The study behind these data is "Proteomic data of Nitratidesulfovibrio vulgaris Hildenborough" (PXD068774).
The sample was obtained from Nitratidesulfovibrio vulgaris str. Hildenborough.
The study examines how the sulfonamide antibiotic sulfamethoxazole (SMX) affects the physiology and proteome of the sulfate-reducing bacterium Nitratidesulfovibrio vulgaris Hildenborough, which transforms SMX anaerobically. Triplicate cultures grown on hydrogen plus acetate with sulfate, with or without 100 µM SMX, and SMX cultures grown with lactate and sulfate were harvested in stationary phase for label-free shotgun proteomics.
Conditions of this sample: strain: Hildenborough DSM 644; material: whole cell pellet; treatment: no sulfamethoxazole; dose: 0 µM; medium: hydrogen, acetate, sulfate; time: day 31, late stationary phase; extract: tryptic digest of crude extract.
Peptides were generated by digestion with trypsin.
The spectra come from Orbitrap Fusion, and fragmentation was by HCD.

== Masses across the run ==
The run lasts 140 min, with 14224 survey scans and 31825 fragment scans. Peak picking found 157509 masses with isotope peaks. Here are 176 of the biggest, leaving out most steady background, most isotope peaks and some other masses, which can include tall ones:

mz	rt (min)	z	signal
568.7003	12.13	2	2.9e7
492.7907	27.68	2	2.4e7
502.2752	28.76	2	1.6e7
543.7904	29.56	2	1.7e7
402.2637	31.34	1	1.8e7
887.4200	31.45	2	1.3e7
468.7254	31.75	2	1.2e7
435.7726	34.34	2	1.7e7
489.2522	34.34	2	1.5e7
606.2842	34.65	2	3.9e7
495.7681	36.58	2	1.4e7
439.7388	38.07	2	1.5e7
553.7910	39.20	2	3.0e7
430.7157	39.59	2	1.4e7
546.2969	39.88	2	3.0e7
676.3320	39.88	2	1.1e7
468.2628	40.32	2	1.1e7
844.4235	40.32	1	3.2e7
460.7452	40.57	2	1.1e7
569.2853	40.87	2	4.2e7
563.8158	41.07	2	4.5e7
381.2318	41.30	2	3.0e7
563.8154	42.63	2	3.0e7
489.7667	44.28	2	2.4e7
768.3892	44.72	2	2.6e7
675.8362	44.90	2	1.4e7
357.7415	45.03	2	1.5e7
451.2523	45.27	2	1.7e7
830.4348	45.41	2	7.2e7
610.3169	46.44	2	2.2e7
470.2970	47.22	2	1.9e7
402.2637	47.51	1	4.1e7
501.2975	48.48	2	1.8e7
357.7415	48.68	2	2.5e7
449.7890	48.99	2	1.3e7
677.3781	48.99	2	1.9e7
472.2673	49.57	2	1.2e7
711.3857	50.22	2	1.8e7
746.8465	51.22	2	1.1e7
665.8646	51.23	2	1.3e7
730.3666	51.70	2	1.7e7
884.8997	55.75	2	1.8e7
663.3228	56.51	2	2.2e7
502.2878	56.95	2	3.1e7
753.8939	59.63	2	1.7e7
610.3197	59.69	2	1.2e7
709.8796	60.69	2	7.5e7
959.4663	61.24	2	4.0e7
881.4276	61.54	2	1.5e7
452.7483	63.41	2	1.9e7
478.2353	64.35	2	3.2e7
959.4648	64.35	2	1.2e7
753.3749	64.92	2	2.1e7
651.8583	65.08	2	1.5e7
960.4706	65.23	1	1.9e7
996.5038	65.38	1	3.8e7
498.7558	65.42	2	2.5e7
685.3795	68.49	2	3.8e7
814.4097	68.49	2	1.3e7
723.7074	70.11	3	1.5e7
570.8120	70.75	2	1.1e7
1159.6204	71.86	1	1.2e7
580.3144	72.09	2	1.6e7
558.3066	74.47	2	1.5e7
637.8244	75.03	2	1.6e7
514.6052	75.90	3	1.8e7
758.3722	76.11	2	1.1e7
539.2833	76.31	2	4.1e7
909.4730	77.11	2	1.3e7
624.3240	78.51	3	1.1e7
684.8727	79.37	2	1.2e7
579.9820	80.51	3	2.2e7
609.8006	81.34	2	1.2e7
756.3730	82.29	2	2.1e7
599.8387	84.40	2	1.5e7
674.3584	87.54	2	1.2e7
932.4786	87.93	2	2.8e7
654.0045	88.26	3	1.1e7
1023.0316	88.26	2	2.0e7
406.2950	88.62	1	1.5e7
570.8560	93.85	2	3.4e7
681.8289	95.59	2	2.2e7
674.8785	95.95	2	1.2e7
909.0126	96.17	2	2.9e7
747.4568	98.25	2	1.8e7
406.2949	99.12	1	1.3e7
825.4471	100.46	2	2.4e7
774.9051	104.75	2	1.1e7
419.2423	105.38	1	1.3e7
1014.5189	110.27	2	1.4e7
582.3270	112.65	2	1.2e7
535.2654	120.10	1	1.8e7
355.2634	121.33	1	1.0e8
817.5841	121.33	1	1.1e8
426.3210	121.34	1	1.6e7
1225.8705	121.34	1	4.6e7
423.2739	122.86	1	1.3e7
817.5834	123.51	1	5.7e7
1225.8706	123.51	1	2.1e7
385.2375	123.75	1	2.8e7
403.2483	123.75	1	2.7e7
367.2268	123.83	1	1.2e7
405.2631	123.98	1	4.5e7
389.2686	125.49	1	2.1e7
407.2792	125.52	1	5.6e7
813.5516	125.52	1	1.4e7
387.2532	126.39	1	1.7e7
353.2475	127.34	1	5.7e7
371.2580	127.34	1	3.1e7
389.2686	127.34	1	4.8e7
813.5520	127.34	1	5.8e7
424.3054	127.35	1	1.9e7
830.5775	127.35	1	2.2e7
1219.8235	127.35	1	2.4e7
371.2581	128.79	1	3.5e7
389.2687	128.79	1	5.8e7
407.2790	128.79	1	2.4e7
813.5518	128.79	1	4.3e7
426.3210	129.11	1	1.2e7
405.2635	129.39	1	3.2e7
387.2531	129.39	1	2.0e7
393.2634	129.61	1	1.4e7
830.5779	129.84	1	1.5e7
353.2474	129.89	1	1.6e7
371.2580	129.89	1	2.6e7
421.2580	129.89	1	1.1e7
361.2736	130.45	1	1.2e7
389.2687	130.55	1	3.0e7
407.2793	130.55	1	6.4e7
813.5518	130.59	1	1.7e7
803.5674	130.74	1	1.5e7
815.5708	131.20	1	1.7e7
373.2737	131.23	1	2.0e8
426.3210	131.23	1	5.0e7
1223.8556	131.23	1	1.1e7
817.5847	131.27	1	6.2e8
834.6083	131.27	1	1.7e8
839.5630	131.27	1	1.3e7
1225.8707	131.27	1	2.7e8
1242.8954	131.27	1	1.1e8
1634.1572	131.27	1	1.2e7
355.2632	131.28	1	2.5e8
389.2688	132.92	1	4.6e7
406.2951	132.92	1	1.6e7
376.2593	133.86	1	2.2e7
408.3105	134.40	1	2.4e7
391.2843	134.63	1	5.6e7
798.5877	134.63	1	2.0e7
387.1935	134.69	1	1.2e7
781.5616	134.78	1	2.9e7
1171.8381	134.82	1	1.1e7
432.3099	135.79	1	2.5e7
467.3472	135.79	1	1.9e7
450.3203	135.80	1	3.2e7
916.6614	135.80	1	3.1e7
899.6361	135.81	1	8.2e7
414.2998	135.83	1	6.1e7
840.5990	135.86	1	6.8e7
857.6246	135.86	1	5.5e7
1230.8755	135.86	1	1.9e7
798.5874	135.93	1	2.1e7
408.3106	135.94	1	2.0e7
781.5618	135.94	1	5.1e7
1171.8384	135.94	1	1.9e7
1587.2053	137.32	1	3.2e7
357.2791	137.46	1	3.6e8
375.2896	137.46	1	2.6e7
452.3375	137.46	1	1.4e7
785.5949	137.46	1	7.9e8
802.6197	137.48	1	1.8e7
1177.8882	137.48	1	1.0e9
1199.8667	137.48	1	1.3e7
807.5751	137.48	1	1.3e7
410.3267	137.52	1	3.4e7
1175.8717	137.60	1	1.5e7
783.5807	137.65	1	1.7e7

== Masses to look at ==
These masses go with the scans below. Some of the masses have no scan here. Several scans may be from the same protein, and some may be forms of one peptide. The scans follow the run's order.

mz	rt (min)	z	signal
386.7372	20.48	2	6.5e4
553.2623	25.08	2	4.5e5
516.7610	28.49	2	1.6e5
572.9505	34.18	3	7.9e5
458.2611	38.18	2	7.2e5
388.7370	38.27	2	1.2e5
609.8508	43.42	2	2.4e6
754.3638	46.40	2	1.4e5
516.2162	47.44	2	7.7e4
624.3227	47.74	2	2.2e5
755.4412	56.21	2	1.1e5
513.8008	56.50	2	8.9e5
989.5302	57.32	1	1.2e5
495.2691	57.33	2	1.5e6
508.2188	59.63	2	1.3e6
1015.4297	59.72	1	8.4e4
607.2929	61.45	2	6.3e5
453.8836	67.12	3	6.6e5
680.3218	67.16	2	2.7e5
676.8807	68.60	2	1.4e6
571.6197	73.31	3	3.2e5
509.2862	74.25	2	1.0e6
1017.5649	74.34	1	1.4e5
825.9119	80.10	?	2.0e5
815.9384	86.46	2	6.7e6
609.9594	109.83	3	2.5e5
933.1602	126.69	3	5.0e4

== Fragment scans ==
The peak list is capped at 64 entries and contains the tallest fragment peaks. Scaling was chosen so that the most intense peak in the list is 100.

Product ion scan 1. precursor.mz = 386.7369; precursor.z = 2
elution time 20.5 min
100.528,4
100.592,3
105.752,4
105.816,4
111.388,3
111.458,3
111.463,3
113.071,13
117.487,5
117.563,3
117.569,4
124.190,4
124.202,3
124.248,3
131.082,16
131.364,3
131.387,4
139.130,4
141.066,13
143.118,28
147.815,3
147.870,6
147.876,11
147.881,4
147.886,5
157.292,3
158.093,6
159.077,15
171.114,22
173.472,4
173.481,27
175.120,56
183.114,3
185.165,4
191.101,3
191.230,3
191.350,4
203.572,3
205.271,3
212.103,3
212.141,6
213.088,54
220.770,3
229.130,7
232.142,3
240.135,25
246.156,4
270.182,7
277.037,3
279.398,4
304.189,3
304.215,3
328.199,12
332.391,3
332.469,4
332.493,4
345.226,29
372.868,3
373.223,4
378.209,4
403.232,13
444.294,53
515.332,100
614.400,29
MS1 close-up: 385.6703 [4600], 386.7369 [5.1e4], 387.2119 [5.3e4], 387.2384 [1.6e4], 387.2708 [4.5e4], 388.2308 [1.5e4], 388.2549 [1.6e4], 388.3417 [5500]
Peptide call: GTVAVVAR, 99%
Peak labels: 131.082 -> a(2), 141.066 -> b(2)-H2O, 143.118 -> internal VA-CO, 158.093 -> y(1)-NH3, 159.077 -> b(2), 171.114 -> internal VA, 175.120 -> y(1), 229.130 -> y(2)-NH3, 240.135 -> b(3)-H2O, 246.156 -> y(2), 270.182 -> internal VAV, 328.199 -> y(3)-NH3, 345.226 -> y(3), 444.294 -> y(4), 515.332 -> y(5), 614.400 -> y(6)

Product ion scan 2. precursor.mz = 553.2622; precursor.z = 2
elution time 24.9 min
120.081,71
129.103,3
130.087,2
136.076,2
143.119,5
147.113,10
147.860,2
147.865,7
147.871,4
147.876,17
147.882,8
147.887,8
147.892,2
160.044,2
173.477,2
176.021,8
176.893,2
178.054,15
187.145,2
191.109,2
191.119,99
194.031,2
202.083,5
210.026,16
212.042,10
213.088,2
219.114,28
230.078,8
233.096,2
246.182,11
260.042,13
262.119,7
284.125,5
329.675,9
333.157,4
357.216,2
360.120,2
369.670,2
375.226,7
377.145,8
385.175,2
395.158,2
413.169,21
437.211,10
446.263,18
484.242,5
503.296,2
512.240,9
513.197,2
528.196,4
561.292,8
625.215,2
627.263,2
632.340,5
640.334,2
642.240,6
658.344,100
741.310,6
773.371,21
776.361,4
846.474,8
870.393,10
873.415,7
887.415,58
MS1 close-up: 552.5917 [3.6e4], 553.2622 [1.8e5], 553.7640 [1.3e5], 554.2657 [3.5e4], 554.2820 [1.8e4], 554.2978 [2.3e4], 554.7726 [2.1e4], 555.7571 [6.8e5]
Peptide call: AFNDPDAEVK, 99%
Peak labels: 120.081 -> imm F, 129.103 -> y(1)-H2O, 130.087 -> y(1)-NH3, 147.113 -> y(1), 191.119 -> a(2), 202.083 -> internal ND-CO, 213.088 -> internal DP, 219.114 -> b(2), 230.078 -> internal ND, 246.182 -> y(2), 262.119 -> internal FN, 284.125 -> internal PDA, 329.675 -> y(6)++, 333.157 -> b(3), 357.216 -> y(3)-H2O, 375.226 -> y(3), 377.145 -> internal FND, 413.169 -> internal PDAE, 446.263 -> y(4), 512.240 -> internal PDAEV, 561.292 -> y(5), 640.334 -> y(6)-H2O, 658.344 -> y(6), 773.371 -> y(7), 870.393 -> y(8)-NH3, 887.415 -> y(8)

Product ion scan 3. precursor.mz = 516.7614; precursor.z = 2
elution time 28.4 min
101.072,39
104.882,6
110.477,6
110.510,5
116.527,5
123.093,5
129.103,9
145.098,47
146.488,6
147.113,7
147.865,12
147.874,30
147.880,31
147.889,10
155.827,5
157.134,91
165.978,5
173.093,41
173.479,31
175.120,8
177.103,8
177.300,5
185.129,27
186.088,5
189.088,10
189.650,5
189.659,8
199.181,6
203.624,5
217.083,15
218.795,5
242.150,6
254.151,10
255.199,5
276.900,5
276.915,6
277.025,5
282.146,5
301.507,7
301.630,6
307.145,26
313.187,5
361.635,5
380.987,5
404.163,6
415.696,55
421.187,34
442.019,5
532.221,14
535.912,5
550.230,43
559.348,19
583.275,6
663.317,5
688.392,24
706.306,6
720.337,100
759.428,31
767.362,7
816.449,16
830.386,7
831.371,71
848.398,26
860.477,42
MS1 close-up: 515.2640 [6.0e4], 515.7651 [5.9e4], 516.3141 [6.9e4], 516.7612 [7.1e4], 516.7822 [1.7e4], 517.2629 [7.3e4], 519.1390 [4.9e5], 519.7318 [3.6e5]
Peptide call: ALQGIENC[Carbamidomethyl]K, 99%
Peak labels: 101.072 -> imm Q, 129.103 -> y(1)-H2O, 147.113 -> y(1), 157.134 -> a(2), 185.129 -> b(2), 186.088 -> internal QG, 242.150 -> internal LQ, 307.145 -> y(2), 313.187 -> b(3), 404.163 -> y(3)-NH3, 415.696 -> y(7)-H2O++, 421.187 -> y(3), 532.221 -> y(4)-H2O, 550.230 -> y(4), 663.317 -> y(5), 720.337 -> y(6), 830.386 -> y(7)-H2O, 831.371 -> y(7)-NH3, 848.398 -> y(7)

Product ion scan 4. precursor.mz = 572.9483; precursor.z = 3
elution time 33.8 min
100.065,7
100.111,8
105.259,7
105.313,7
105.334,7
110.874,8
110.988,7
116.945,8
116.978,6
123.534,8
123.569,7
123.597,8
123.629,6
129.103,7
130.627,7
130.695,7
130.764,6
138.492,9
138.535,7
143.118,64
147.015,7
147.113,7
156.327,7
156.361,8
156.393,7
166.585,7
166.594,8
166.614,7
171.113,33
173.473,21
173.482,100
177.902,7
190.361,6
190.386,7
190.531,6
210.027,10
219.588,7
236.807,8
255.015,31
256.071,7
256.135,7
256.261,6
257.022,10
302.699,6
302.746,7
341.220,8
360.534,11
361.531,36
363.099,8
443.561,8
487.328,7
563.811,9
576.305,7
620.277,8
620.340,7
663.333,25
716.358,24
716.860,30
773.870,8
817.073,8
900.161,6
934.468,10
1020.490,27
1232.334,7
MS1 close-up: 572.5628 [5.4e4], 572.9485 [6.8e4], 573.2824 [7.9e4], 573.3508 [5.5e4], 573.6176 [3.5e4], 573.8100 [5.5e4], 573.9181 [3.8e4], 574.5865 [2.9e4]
Peptide call: AVDPEGKDEISTEQAK, 90%
Peak labels: 129.103 -> y(1)-H2O, 143.118 -> a(2), 147.113 -> y(1), 171.113 -> b(2), 576.305 -> y(5), 663.333 -> y(6), 716.358 -> y(13)++, 716.860 -> y(13)++ 13C, 773.870 -> y(14)++, 1020.490 -> y(9)

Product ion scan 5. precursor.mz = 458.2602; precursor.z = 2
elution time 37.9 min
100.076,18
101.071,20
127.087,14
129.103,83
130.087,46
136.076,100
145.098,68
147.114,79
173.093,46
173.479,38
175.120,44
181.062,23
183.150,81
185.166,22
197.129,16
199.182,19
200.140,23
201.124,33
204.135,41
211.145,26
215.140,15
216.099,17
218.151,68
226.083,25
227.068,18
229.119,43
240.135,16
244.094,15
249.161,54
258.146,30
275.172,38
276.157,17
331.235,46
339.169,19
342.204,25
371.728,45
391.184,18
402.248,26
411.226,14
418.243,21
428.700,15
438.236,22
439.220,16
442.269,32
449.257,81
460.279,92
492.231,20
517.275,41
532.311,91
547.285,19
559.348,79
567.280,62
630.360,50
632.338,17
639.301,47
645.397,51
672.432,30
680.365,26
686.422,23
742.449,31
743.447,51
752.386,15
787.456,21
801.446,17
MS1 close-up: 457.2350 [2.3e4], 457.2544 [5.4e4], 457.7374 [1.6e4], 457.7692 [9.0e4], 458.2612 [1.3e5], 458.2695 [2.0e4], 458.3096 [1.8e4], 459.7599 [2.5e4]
Peptide call: QDLVELAK, 99%
Peak labels: 101.071 -> a(1), 129.103 -> y(1)-H2O, 130.087 -> y(1)-NH3, 147.114 -> y(1), 200.140 -> y(2)-H2O, 201.124 -> y(2)-NH3, 216.099 -> a(2), 218.151 -> y(2), 226.083 -> b(2)-H2O, 227.068 -> b(2)-NH3, 244.094 -> b(2), 331.235 -> y(3), 339.169 -> b(3)-H2O, 342.204 -> internal LVE, 438.236 -> b(4)-H2O, 439.220 -> b(4)-NH3, 442.269 -> y(4)-H2O, 449.257 -> precursor-H2O++, 460.279 -> y(4), 559.348 -> y(5), 567.280 -> b(5)-H2O, 672.432 -> y(6), 680.365 -> b(6)-H2O, 752.386 -> b(7)-NH3, 787.456 -> y(7)

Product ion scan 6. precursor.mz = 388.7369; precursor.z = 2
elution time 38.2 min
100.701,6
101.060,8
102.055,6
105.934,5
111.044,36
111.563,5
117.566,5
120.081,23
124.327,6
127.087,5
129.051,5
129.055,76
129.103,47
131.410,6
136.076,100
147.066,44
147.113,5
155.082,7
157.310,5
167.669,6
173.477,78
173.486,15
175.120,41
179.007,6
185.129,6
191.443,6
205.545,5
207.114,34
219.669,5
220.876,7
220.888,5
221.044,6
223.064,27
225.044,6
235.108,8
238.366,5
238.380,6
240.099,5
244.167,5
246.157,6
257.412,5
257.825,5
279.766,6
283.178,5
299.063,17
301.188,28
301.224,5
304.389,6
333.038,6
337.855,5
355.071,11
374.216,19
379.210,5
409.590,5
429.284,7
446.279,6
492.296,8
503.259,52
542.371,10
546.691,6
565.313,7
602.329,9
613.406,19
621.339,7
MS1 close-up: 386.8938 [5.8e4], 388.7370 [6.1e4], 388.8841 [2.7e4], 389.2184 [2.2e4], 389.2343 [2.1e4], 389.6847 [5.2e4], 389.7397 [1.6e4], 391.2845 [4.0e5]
Peptide call: YAIKGPK, 99%
Peak labels: 129.103 -> y(1)-H2O, 136.076 -> imm Y, 147.113 -> y(1), 207.114 -> a(2), 235.108 -> b(2), 244.167 -> y(2), 283.178 -> y(3)-H2O, 301.188 -> y(3), 429.284 -> y(4), 542.371 -> y(5), 613.406 -> y(6)

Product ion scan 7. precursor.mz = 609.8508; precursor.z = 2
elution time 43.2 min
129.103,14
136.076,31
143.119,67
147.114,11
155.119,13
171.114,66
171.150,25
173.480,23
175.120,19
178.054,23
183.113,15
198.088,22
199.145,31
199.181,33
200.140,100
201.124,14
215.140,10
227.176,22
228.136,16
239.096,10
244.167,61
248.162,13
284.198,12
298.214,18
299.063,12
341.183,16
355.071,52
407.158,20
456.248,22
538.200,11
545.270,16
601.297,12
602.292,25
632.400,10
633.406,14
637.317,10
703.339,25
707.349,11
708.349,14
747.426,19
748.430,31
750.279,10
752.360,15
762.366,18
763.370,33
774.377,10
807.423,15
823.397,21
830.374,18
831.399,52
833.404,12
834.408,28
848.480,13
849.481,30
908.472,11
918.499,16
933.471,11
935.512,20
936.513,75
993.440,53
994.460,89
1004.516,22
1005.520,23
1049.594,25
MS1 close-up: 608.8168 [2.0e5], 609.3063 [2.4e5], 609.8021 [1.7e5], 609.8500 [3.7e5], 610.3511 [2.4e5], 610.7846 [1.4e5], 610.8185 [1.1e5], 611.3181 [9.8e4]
Peptide call: AVISTN[Deamidated]GTLITK, 90%
Peak labels: 129.103 -> y(1)-H2O, 143.119 -> a(2), 147.114 -> y(1), 171.114 -> b(2), 248.162 -> y(2), 284.198 -> b(3), 632.400 -> y(6), 747.426 -> y(7), 848.480 -> y(8), 935.512 -> y(9)

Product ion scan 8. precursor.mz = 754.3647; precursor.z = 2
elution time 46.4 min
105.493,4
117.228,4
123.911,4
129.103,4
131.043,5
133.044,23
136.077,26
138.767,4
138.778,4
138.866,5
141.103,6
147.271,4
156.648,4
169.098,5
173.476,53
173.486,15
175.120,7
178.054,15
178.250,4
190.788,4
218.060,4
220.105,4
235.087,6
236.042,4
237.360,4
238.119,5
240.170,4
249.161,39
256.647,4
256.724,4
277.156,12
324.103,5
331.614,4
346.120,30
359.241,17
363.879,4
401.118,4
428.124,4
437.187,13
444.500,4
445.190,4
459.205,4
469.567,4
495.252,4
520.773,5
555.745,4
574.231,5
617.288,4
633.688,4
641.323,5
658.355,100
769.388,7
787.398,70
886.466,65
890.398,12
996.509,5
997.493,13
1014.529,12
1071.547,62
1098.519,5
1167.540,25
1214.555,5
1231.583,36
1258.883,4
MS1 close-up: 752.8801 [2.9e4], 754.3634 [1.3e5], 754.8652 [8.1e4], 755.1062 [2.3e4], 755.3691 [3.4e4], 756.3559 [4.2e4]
Peptide call: LYC[Carbamidomethyl]GQVEPSDALR, 99%
Peak labels: 133.044 -> imm C(cam), 136.077 -> imm Y, 175.120 -> y(1), 218.060 -> internal C[Carbamidomethyl]G, 249.161 -> a(2), 277.156 -> b(2), 324.103 -> internal YC[Carbamidomethyl], 346.120 -> internal C[Carbamidomethyl]GQ, 359.241 -> y(3), 437.187 -> b(3), 445.190 -> internal C[Carbamidomethyl]GQV, 641.323 -> y(6)-NH3, 658.355 -> y(6), 769.388 -> y(7)-H2O, 787.398 -> y(7), 886.466 -> y(8), 996.509 -> y(9)-H2O, 997.493 -> y(9)-NH3, 1014.529 -> y(9), 1071.547 -> y(10), 1214.555 -> y(11)-NH3, 1231.583 -> y(11)

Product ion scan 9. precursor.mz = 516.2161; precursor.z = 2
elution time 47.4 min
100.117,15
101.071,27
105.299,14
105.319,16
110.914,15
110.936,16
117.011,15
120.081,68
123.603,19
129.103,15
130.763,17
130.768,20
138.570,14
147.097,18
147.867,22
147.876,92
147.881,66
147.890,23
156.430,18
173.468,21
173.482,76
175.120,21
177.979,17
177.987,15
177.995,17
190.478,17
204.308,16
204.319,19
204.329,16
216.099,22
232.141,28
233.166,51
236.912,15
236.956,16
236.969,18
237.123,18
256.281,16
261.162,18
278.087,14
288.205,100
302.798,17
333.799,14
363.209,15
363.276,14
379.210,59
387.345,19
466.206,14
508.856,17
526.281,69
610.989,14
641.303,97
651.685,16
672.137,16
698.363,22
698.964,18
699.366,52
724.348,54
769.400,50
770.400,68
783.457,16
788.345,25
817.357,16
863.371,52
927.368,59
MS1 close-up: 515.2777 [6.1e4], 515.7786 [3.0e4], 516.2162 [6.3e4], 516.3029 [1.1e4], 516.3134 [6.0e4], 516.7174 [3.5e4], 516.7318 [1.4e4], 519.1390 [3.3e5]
Peptide call: NEM[Oxidation]DFFGR, 99%
Peak labels: 120.081 -> imm F, 175.120 -> y(1), 216.099 -> a(2), 232.141 -> y(2), 379.210 -> y(3), 526.281 -> y(4), 641.303 -> y(5), 724.348 -> y(6)-CH4SO, 788.345 -> y(6)

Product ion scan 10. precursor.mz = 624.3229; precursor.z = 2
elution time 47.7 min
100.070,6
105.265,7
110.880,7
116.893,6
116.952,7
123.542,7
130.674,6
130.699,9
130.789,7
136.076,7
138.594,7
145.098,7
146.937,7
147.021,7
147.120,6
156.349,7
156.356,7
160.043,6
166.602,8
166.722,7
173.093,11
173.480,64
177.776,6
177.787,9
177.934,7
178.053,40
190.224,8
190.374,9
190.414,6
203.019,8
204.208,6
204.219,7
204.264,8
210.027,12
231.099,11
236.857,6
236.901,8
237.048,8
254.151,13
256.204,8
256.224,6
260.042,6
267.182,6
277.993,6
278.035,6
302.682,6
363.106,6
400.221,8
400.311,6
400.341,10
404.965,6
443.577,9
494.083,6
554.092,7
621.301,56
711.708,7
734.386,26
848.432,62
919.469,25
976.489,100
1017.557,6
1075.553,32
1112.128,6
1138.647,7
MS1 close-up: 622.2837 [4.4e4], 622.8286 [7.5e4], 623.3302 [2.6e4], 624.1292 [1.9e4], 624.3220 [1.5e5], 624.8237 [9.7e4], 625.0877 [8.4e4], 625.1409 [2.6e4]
Peptide call: unknown

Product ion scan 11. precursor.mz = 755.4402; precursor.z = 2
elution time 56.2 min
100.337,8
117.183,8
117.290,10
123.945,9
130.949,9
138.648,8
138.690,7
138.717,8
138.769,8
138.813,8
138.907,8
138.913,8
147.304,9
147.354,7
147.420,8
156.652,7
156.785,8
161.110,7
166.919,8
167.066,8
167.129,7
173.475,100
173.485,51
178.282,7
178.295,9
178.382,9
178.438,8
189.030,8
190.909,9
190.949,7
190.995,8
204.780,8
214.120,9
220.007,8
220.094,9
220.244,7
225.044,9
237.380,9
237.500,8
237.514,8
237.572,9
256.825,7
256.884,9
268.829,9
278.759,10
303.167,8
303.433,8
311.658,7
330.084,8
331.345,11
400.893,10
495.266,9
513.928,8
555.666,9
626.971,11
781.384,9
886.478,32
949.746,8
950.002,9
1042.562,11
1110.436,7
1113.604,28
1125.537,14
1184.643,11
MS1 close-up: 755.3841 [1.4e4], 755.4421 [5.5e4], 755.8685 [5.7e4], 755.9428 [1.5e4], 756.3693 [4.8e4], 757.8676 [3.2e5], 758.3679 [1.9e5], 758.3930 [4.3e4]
Peptide call: none found

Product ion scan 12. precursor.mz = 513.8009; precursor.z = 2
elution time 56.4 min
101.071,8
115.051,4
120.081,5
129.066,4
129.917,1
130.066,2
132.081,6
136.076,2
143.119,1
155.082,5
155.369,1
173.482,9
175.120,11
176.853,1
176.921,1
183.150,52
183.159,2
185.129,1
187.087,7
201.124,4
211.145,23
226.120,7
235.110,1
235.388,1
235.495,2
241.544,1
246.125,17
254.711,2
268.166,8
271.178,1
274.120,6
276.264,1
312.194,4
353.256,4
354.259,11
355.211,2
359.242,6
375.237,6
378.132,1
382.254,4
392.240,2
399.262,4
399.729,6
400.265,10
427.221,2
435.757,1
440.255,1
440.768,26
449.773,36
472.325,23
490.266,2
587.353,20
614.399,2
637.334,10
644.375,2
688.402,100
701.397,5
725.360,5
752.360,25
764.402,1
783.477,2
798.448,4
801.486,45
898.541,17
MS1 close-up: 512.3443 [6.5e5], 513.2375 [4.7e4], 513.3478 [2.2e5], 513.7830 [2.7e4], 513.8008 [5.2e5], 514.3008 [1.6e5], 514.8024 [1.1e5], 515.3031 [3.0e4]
Peptide call: GAPLTDLALR, 99%
Peak labels: 101.071 -> a(2), 129.066 -> b(2), 175.120 -> y(1), 183.150 -> internal PL-CO, 185.129 -> internal LA, 211.145 -> internal PL, 226.120 -> b(3), 271.178 -> y(2)-NH3, 312.194 -> internal PLT, 359.242 -> y(3), 392.240 -> y(7)-H2O++, 427.221 -> internal PLTD, 440.255 -> b(5), 440.768 -> y(8)-H2O++, 449.773 -> y(8)++, 472.325 -> y(4), 587.353 -> y(5), 688.402 -> y(6), 783.477 -> y(7)-H2O, 801.486 -> y(7), 898.541 -> y(8)

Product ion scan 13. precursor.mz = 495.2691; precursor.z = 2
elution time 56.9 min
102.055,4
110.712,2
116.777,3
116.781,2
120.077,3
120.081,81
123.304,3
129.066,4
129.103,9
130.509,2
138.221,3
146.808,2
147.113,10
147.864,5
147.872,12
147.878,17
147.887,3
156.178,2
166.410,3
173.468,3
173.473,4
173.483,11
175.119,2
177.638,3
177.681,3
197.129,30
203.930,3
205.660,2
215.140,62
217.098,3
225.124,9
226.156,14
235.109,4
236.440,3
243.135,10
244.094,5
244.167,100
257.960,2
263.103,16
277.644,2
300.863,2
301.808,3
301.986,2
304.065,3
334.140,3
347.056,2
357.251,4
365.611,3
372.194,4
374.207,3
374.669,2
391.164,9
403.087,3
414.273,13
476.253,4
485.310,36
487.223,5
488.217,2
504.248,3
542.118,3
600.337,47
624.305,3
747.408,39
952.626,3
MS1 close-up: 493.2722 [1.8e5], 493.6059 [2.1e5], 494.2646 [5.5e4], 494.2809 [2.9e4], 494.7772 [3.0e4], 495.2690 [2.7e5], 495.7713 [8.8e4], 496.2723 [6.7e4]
Peptide call: ELFDAGLPK, 99%
Peak labels: 102.055 -> a(1), 120.081 -> imm F, 129.066 -> internal AG, 129.103 -> y(1)-H2O, 147.113 -> y(1), 215.140 -> a(2), 225.124 -> b(2)-H2O, 226.156 -> y(2)-H2O, 235.109 -> internal FD-CO, 243.135 -> b(2), 244.094 -> internal DAG, 244.167 -> y(2), 263.103 -> internal FD, 334.140 -> internal FDA, 357.251 -> y(3), 372.194 -> b(3)-H2O, 374.207 -> y(7)++, 391.164 -> internal FDAG, 414.273 -> y(4), 485.310 -> y(5), 487.223 -> b(4)-H2O, 600.337 -> y(6), 747.408 -> y(7)

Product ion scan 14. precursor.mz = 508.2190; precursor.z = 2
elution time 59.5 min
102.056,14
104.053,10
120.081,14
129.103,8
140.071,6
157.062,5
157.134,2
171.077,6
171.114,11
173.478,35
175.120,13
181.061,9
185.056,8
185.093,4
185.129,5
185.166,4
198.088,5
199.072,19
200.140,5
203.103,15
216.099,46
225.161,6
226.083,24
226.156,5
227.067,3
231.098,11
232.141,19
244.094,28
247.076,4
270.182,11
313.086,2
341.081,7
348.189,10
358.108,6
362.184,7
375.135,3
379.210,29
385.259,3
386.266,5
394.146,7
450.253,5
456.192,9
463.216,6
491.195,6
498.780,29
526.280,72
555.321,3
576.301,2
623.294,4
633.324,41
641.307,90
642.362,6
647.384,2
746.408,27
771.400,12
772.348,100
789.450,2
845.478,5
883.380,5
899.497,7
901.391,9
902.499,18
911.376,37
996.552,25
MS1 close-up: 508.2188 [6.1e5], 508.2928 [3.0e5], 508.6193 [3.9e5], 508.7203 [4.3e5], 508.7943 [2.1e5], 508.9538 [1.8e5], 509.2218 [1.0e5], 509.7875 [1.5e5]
Against scan 9, this peptide measures about 15.99 Da lighter. The peaks in common include scan 9's y(1), y(2), y(3), y(4) and y(5). Moved by the same mass: scan 9's y(6) to 772.348.
Peptide call: NEMDFFGR, 99%
Peak labels: 102.056 -> imm E, 104.053 -> imm M, 120.081 -> imm F, 175.120 -> y(1), 216.099 -> a(2), 226.083 -> b(2)-H2O, 227.067 -> b(2)-NH3, 232.141 -> y(2), 244.094 -> b(2), 247.076 -> internal MD, 358.108 -> b(3)-NH3, 362.184 -> y(3)-NH3, 375.135 -> b(3), 379.210 -> y(3), 394.146 -> internal MDF, 526.280 -> y(4), 623.294 -> y(5)-H2O, 641.307 -> y(5), 772.348 -> y(6), 883.380 -> y(7)-H2O, 901.391 -> y(7)

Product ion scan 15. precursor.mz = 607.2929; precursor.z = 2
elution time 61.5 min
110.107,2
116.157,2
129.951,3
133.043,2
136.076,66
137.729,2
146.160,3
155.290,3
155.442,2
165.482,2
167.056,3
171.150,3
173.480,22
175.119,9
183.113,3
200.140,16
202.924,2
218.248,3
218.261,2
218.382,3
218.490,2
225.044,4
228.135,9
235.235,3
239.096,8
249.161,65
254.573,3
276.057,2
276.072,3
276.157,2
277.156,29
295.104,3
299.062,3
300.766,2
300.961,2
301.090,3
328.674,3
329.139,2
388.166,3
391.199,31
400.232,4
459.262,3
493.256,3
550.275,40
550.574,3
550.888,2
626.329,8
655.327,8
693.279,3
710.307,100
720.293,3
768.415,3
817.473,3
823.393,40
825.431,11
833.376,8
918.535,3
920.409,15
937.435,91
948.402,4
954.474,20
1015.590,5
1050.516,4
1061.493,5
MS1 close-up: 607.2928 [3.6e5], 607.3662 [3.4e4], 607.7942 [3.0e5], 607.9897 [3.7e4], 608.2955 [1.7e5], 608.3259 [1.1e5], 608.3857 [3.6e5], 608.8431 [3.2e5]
Peptide call: YLNIC[Carbamidomethyl]GGNFR, 99%
Peak labels: 133.043 -> imm C(cam), 136.076 -> imm Y, 175.119 -> y(1), 200.140 -> internal LN-CO, 228.135 -> internal LN, 249.161 -> a(2), 277.156 -> b(2), 388.166 -> internal NIC[Carbamidomethyl], 391.199 -> b(3), 493.256 -> y(4), 550.275 -> y(5), 693.279 -> y(6)-NH3, 710.307 -> y(6), 823.393 -> y(7), 920.409 -> y(8)-NH3, 937.435 -> y(8), 1050.516 -> y(9)

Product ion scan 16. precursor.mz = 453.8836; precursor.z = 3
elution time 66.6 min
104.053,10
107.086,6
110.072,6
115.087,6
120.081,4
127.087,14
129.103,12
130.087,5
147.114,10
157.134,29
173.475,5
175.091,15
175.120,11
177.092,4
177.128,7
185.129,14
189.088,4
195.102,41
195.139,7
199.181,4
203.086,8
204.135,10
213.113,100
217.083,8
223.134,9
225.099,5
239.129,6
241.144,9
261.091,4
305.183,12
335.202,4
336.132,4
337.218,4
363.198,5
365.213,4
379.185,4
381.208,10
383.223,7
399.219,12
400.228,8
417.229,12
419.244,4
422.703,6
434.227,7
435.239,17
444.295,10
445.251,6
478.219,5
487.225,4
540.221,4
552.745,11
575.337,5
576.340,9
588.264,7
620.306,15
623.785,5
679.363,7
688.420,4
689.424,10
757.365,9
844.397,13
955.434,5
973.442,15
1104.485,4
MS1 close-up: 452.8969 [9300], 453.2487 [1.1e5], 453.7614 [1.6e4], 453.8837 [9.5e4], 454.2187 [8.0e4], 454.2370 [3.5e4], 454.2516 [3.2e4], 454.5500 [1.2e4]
Peptide call: LAAMESHWETGK, 99%
Peak labels: 104.053 -> imm M, 110.072 -> imm H, 129.103 -> y(1)-H2O, 130.087 -> y(1)-NH3, 147.114 -> y(1), 157.134 -> a(2), 185.129 -> b(2), 204.135 -> y(2), 305.183 -> y(3), 379.185 -> y(6)++, 422.703 -> y(7)++, 434.227 -> y(4), 478.219 -> y(8)-H2O++, 487.225 -> y(8)++, 540.221 -> internal ESHW, 552.745 -> y(9)++, 588.264 -> y(10)++, 620.306 -> y(5), 623.785 -> y(11)++, 757.365 -> y(6), 844.397 -> y(7), 955.434 -> y(8)-H2O, 973.442 -> y(8), 1104.485 -> y(9)

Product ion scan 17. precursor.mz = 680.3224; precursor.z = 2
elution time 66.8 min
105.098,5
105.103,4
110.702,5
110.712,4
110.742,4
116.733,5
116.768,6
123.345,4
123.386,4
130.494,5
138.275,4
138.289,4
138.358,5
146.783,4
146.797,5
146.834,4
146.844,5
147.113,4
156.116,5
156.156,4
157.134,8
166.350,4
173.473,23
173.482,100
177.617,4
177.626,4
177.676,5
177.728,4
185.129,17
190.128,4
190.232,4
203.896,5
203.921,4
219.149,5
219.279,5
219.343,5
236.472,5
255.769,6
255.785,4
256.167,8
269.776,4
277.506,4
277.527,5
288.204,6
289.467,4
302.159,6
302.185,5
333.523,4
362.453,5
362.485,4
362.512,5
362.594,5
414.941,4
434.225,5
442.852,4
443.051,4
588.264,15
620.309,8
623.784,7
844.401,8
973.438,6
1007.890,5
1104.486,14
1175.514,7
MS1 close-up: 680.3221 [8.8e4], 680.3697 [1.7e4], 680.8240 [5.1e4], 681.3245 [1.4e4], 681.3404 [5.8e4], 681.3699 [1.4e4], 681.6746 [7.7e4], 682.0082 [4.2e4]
The same neutral mass as scan 16, in a different charge state and at about the same time. Recurring here: that scan's y(1), y(4), y(5), y(7), y(8), y(9), y(10)++ and y(11)++.
Peptide call: LAAMESHWETGK, 99%
Peak labels: 147.113 -> y(1), 157.134 -> a(2), 185.129 -> b(2), 256.167 -> b(3), 434.225 -> y(4), 588.264 -> y(10)++, 620.309 -> y(5), 623.784 -> y(11)++, 844.401 -> y(7), 973.438 -> y(8), 1104.486 -> y(9), 1175.514 -> y(10)

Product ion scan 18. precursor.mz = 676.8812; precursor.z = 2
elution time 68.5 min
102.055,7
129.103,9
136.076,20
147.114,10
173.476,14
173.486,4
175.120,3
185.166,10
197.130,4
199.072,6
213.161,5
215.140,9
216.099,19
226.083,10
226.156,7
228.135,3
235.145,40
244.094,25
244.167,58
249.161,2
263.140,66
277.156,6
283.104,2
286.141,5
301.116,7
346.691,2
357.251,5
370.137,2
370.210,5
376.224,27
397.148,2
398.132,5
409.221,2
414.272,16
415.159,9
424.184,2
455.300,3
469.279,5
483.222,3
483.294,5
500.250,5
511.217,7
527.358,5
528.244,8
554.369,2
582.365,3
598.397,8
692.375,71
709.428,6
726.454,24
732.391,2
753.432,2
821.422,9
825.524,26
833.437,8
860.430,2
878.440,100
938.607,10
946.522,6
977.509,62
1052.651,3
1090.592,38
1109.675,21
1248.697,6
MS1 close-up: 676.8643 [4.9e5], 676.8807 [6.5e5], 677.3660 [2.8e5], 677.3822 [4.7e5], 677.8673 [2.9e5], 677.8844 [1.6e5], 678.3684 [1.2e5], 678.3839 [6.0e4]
Peptide call: NEGNLVQAIGIPK, 99%
Peak labels: 102.055 -> imm E, 129.103 -> y(1)-H2O, 147.114 -> y(1), 216.099 -> a(2), 226.083 -> b(2)-H2O, 226.156 -> y(2)-H2O, 244.094 -> b(2), 244.167 -> y(2), 283.104 -> b(3)-H2O, 301.116 -> b(3), 357.251 -> y(3), 370.210 -> internal QAIG, 397.148 -> b(4)-H2O, 398.132 -> b(4)-NH3, 414.272 -> y(4), 415.159 -> b(4), 500.250 -> a(5), 511.217 -> b(5)-NH3, 527.358 -> y(5), 528.244 -> b(5), 598.397 -> y(6), 709.428 -> y(7)-NH3, 726.454 -> y(7), 825.524 -> y(8), 938.607 -> y(9), 1052.651 -> y(10), 1109.675 -> y(11)
Another precursor seems to contribute: VYLVGEPSVSFR [z=2] - 175.120 -> y(1), 263.140 -> b(2), 376.224 -> b(3), 409.221 -> y(3), 692.375 -> y(6), 821.422 -> y(7), 878.440 -> y(8), 977.509 -> y(9), 1090.592 -> y(10)

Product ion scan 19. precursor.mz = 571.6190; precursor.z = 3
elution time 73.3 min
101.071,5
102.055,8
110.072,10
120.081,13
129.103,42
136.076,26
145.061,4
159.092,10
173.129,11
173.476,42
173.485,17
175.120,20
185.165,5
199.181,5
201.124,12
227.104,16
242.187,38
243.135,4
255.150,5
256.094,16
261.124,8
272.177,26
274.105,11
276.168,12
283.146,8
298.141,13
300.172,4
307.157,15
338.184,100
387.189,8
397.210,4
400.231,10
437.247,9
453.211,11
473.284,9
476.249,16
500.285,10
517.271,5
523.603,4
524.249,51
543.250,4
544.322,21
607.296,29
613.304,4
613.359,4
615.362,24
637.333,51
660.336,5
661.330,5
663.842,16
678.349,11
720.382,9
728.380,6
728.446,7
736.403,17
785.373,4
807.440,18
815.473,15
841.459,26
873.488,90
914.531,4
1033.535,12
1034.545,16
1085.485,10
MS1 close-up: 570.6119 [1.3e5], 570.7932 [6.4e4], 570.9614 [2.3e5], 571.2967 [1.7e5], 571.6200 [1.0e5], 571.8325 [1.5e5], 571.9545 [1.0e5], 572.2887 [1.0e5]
Peptide call: GSELIKEDLDHAETR, 99%
Peak labels: 102.055 -> imm E, 110.072 -> imm H, 145.061 -> b(2), 175.120 -> y(1), 256.094 -> b(3)-H2O, 274.105 -> b(3), 276.168 -> y(2), 307.157 -> y(5)++, 387.189 -> b(4), 476.249 -> y(4), 523.603 -> y(13)+++, 543.250 -> y(9)++, 607.296 -> y(10)++, 613.304 -> y(5), 663.842 -> y(11)++, 720.382 -> y(12)++, 1085.485 -> y(9)

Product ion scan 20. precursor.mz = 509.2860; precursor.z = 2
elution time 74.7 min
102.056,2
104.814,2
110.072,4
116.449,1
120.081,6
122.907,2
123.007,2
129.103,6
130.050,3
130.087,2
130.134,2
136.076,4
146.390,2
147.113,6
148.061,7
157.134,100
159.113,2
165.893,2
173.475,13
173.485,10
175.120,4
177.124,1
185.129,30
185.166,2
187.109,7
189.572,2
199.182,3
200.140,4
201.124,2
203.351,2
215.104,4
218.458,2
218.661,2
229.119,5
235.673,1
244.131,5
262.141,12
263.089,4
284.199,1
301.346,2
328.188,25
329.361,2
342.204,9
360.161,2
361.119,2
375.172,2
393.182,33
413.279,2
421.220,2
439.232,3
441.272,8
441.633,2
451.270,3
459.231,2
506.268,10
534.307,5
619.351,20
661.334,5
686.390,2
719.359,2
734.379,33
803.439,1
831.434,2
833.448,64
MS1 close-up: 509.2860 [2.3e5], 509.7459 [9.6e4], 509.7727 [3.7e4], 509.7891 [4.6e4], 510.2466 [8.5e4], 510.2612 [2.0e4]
Peptide call: AIVDLIMDK, 99%
Peak labels: 129.103 -> y(1)-H2O, 130.087 -> y(1)-NH3, 147.113 -> y(1), 157.134 -> a(2), 185.129 -> b(2), 187.109 -> internal VD-CO, 201.124 -> internal DL-CO, 215.104 -> internal VD, 229.119 -> internal DL, 244.131 -> y(2)-H2O, 262.141 -> y(2), 284.199 -> b(3), 328.188 -> internal IVD, 342.204 -> internal DLI, 360.161 -> internal IMD, 375.172 -> y(3)-H2O, 393.182 -> y(3), 441.272 -> internal IVDL, 506.268 -> y(4), 619.351 -> y(5), 734.379 -> y(6), 833.448 -> y(7)

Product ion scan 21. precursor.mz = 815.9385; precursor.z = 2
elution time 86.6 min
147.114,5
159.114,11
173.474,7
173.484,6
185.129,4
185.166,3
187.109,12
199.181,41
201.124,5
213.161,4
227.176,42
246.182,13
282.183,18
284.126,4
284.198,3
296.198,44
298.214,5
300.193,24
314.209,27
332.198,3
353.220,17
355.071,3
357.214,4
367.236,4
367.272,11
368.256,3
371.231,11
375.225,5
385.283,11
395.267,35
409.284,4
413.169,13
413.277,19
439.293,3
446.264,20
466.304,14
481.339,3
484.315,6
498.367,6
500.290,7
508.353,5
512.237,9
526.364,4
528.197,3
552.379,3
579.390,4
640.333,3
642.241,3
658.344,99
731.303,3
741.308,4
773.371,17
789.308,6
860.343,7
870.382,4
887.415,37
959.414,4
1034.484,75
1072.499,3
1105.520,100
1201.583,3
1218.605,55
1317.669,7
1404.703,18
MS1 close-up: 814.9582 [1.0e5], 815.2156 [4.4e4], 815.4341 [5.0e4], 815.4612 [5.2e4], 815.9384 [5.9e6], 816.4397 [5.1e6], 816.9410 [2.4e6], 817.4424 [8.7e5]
Compared with scan 2, this peptide measures about 525.35 Da heavier. Shared peaks include scan 2's y(1), y(2), y(3), y(4), y(6), y(7) and y(8).
Peptide call: LLSVLAFNDPDAEVK, 99%
Peak labels: 147.114 -> y(1), 159.114 -> internal SV-CO, 185.129 -> internal LA, 185.166 -> internal VL-CO, 187.109 -> internal SV, 199.181 -> a(2), 201.124 -> internal LS, 213.161 -> internal VL, 227.176 -> b(2), 246.182 -> y(2), 282.183 -> internal LSV-H2O, 284.126 -> internal PDA, 284.198 -> internal VLA, 296.198 -> b(3)-H2O, 300.193 -> internal LSV, 314.209 -> b(3), 332.198 -> internal LAF, 357.214 -> y(3)-H2O, 371.231 -> internal SVLA, 375.225 -> y(3), 385.283 -> a(4), 395.267 -> b(4)-H2O, 413.169 -> internal PDAE, 413.277 -> b(4), 446.264 -> y(4), 498.367 -> a(5), 508.353 -> b(5)-H2O, 512.237 -> internal PDAEV, 526.364 -> b(5), 579.390 -> b(6)-H2O, 640.333 -> y(6)-H2O, 658.344 -> y(6), 773.371 -> y(7), 870.382 -> y(8)-NH3, 887.415 -> y(8), 1034.484 -> y(9), 1105.520 -> y(10), 1201.583 -> y(11)-NH3, 1218.605 -> y(11), 1317.669 -> y(12), 1404.703 -> y(13)

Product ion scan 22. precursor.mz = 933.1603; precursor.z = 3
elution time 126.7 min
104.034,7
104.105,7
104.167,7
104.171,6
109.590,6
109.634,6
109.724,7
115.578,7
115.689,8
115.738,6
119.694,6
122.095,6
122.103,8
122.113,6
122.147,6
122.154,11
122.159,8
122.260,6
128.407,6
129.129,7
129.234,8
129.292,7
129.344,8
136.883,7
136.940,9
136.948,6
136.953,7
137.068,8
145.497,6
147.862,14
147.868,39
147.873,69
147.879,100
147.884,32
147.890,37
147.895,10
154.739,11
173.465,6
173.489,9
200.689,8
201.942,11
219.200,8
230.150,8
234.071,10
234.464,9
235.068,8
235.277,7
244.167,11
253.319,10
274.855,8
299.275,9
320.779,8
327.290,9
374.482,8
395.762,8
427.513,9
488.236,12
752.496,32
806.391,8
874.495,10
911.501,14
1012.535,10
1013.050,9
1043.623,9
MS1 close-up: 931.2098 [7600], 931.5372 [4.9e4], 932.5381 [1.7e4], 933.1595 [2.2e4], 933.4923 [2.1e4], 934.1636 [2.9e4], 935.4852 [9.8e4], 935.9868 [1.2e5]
Peptide call: GVPMYLLAMPDEKNEGNLVQAIGIPK, 30% / anything else, 70%
Peak labels: 244.167 -> y(2), 911.501 -> y(17)++, 1012.535 -> y(19)++

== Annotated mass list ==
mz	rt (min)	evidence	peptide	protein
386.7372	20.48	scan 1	GTVAVVAR	YheO domain protein (Q729Z1)
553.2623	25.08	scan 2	AFNDPDAEVK	cydA
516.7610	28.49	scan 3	ALQGIENC[Carbamidomethyl]K	Pre-heme d1 synthase (Q72DS2)
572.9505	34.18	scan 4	AVDPEGKDEISTEQAK	Pre-heme d1 synthase (Q72DS2)
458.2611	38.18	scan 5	QDLVELAK	Pre-heme d1 synthase (Q72DS2)
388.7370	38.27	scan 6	YAIKGPK	cydA
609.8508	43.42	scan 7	AVISTN[Deamidated]GTLITK	Pre-heme d1 synthase (Q72DS2)
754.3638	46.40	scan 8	LYC[Carbamidomethyl]GQVEPSDALR	Pre-heme d1 synthase (Q72DS2)
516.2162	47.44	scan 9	NEM[Oxidation]DFFGR	cydA
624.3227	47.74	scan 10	unassigned	-
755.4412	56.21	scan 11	unassigned	-
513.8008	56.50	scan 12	GAPLTDLALR	YheO domain protein (Q729Z1)
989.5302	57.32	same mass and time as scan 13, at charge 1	ELFDAGLPK	Pre-heme d1 synthase (Q72DS2)
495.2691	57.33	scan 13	ELFDAGLPK	Pre-heme d1 synthase (Q72DS2)
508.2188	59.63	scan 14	NEMDFFGR	cydA
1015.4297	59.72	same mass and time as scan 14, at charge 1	NEMDFFGR	cydA
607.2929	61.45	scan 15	YLNIC[Carbamidomethyl]GGNFR	Pre-heme d1 synthase (Q72DS2)
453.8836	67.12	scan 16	LAAMESHWETGK	cydA
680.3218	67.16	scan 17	LAAMESHWETGK	cydA
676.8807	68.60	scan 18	NEGNLVQAIGIPK	cydA
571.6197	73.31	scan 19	GSELIKEDLDHAETR	Pre-heme d1 synthase (Q72DS2)
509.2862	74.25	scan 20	AIVDLIMDK	Pre-heme d1 synthase (Q72DS2)
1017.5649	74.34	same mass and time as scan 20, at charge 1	AIVDLIMDK	Pre-heme d1 synthase (Q72DS2)
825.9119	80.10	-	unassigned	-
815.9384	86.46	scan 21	LLSVLAFNDPDAEVK	cydA
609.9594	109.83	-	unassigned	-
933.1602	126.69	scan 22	GVPMYLLAMPDEKNEGNLVQAIGIPK (only a guess)	cydA, if the peptide is right

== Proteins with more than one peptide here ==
- Scans 1 and 12: 2 peptides of YheO domain protein (DVU_2206, Q729Z1). These scans cover residues 56-65 and 198-205 of its 223 residues.
- Scans 2, 6, 9, 14, 16, 17, 18 and 21: 6 peptides of Cytochrome d ubiquinol oxidase, subunit I (cydA, Q726A2). These scans cover residues 208-215, 250-261, 275-302 and 426-432 of its 433 residues. Scan 22 may belong here too.
- Scans 3, 4, 5, 7, 8, 13, 15, 19 and 20: 9 peptides of Pre-heme d1 synthase (DVU_0857, Q72DS2). These scans cover residues 7-19, 61-76, 101-108, 117-128, 166-174, 220-243, 246-254 and 358-367 of its 393 residues.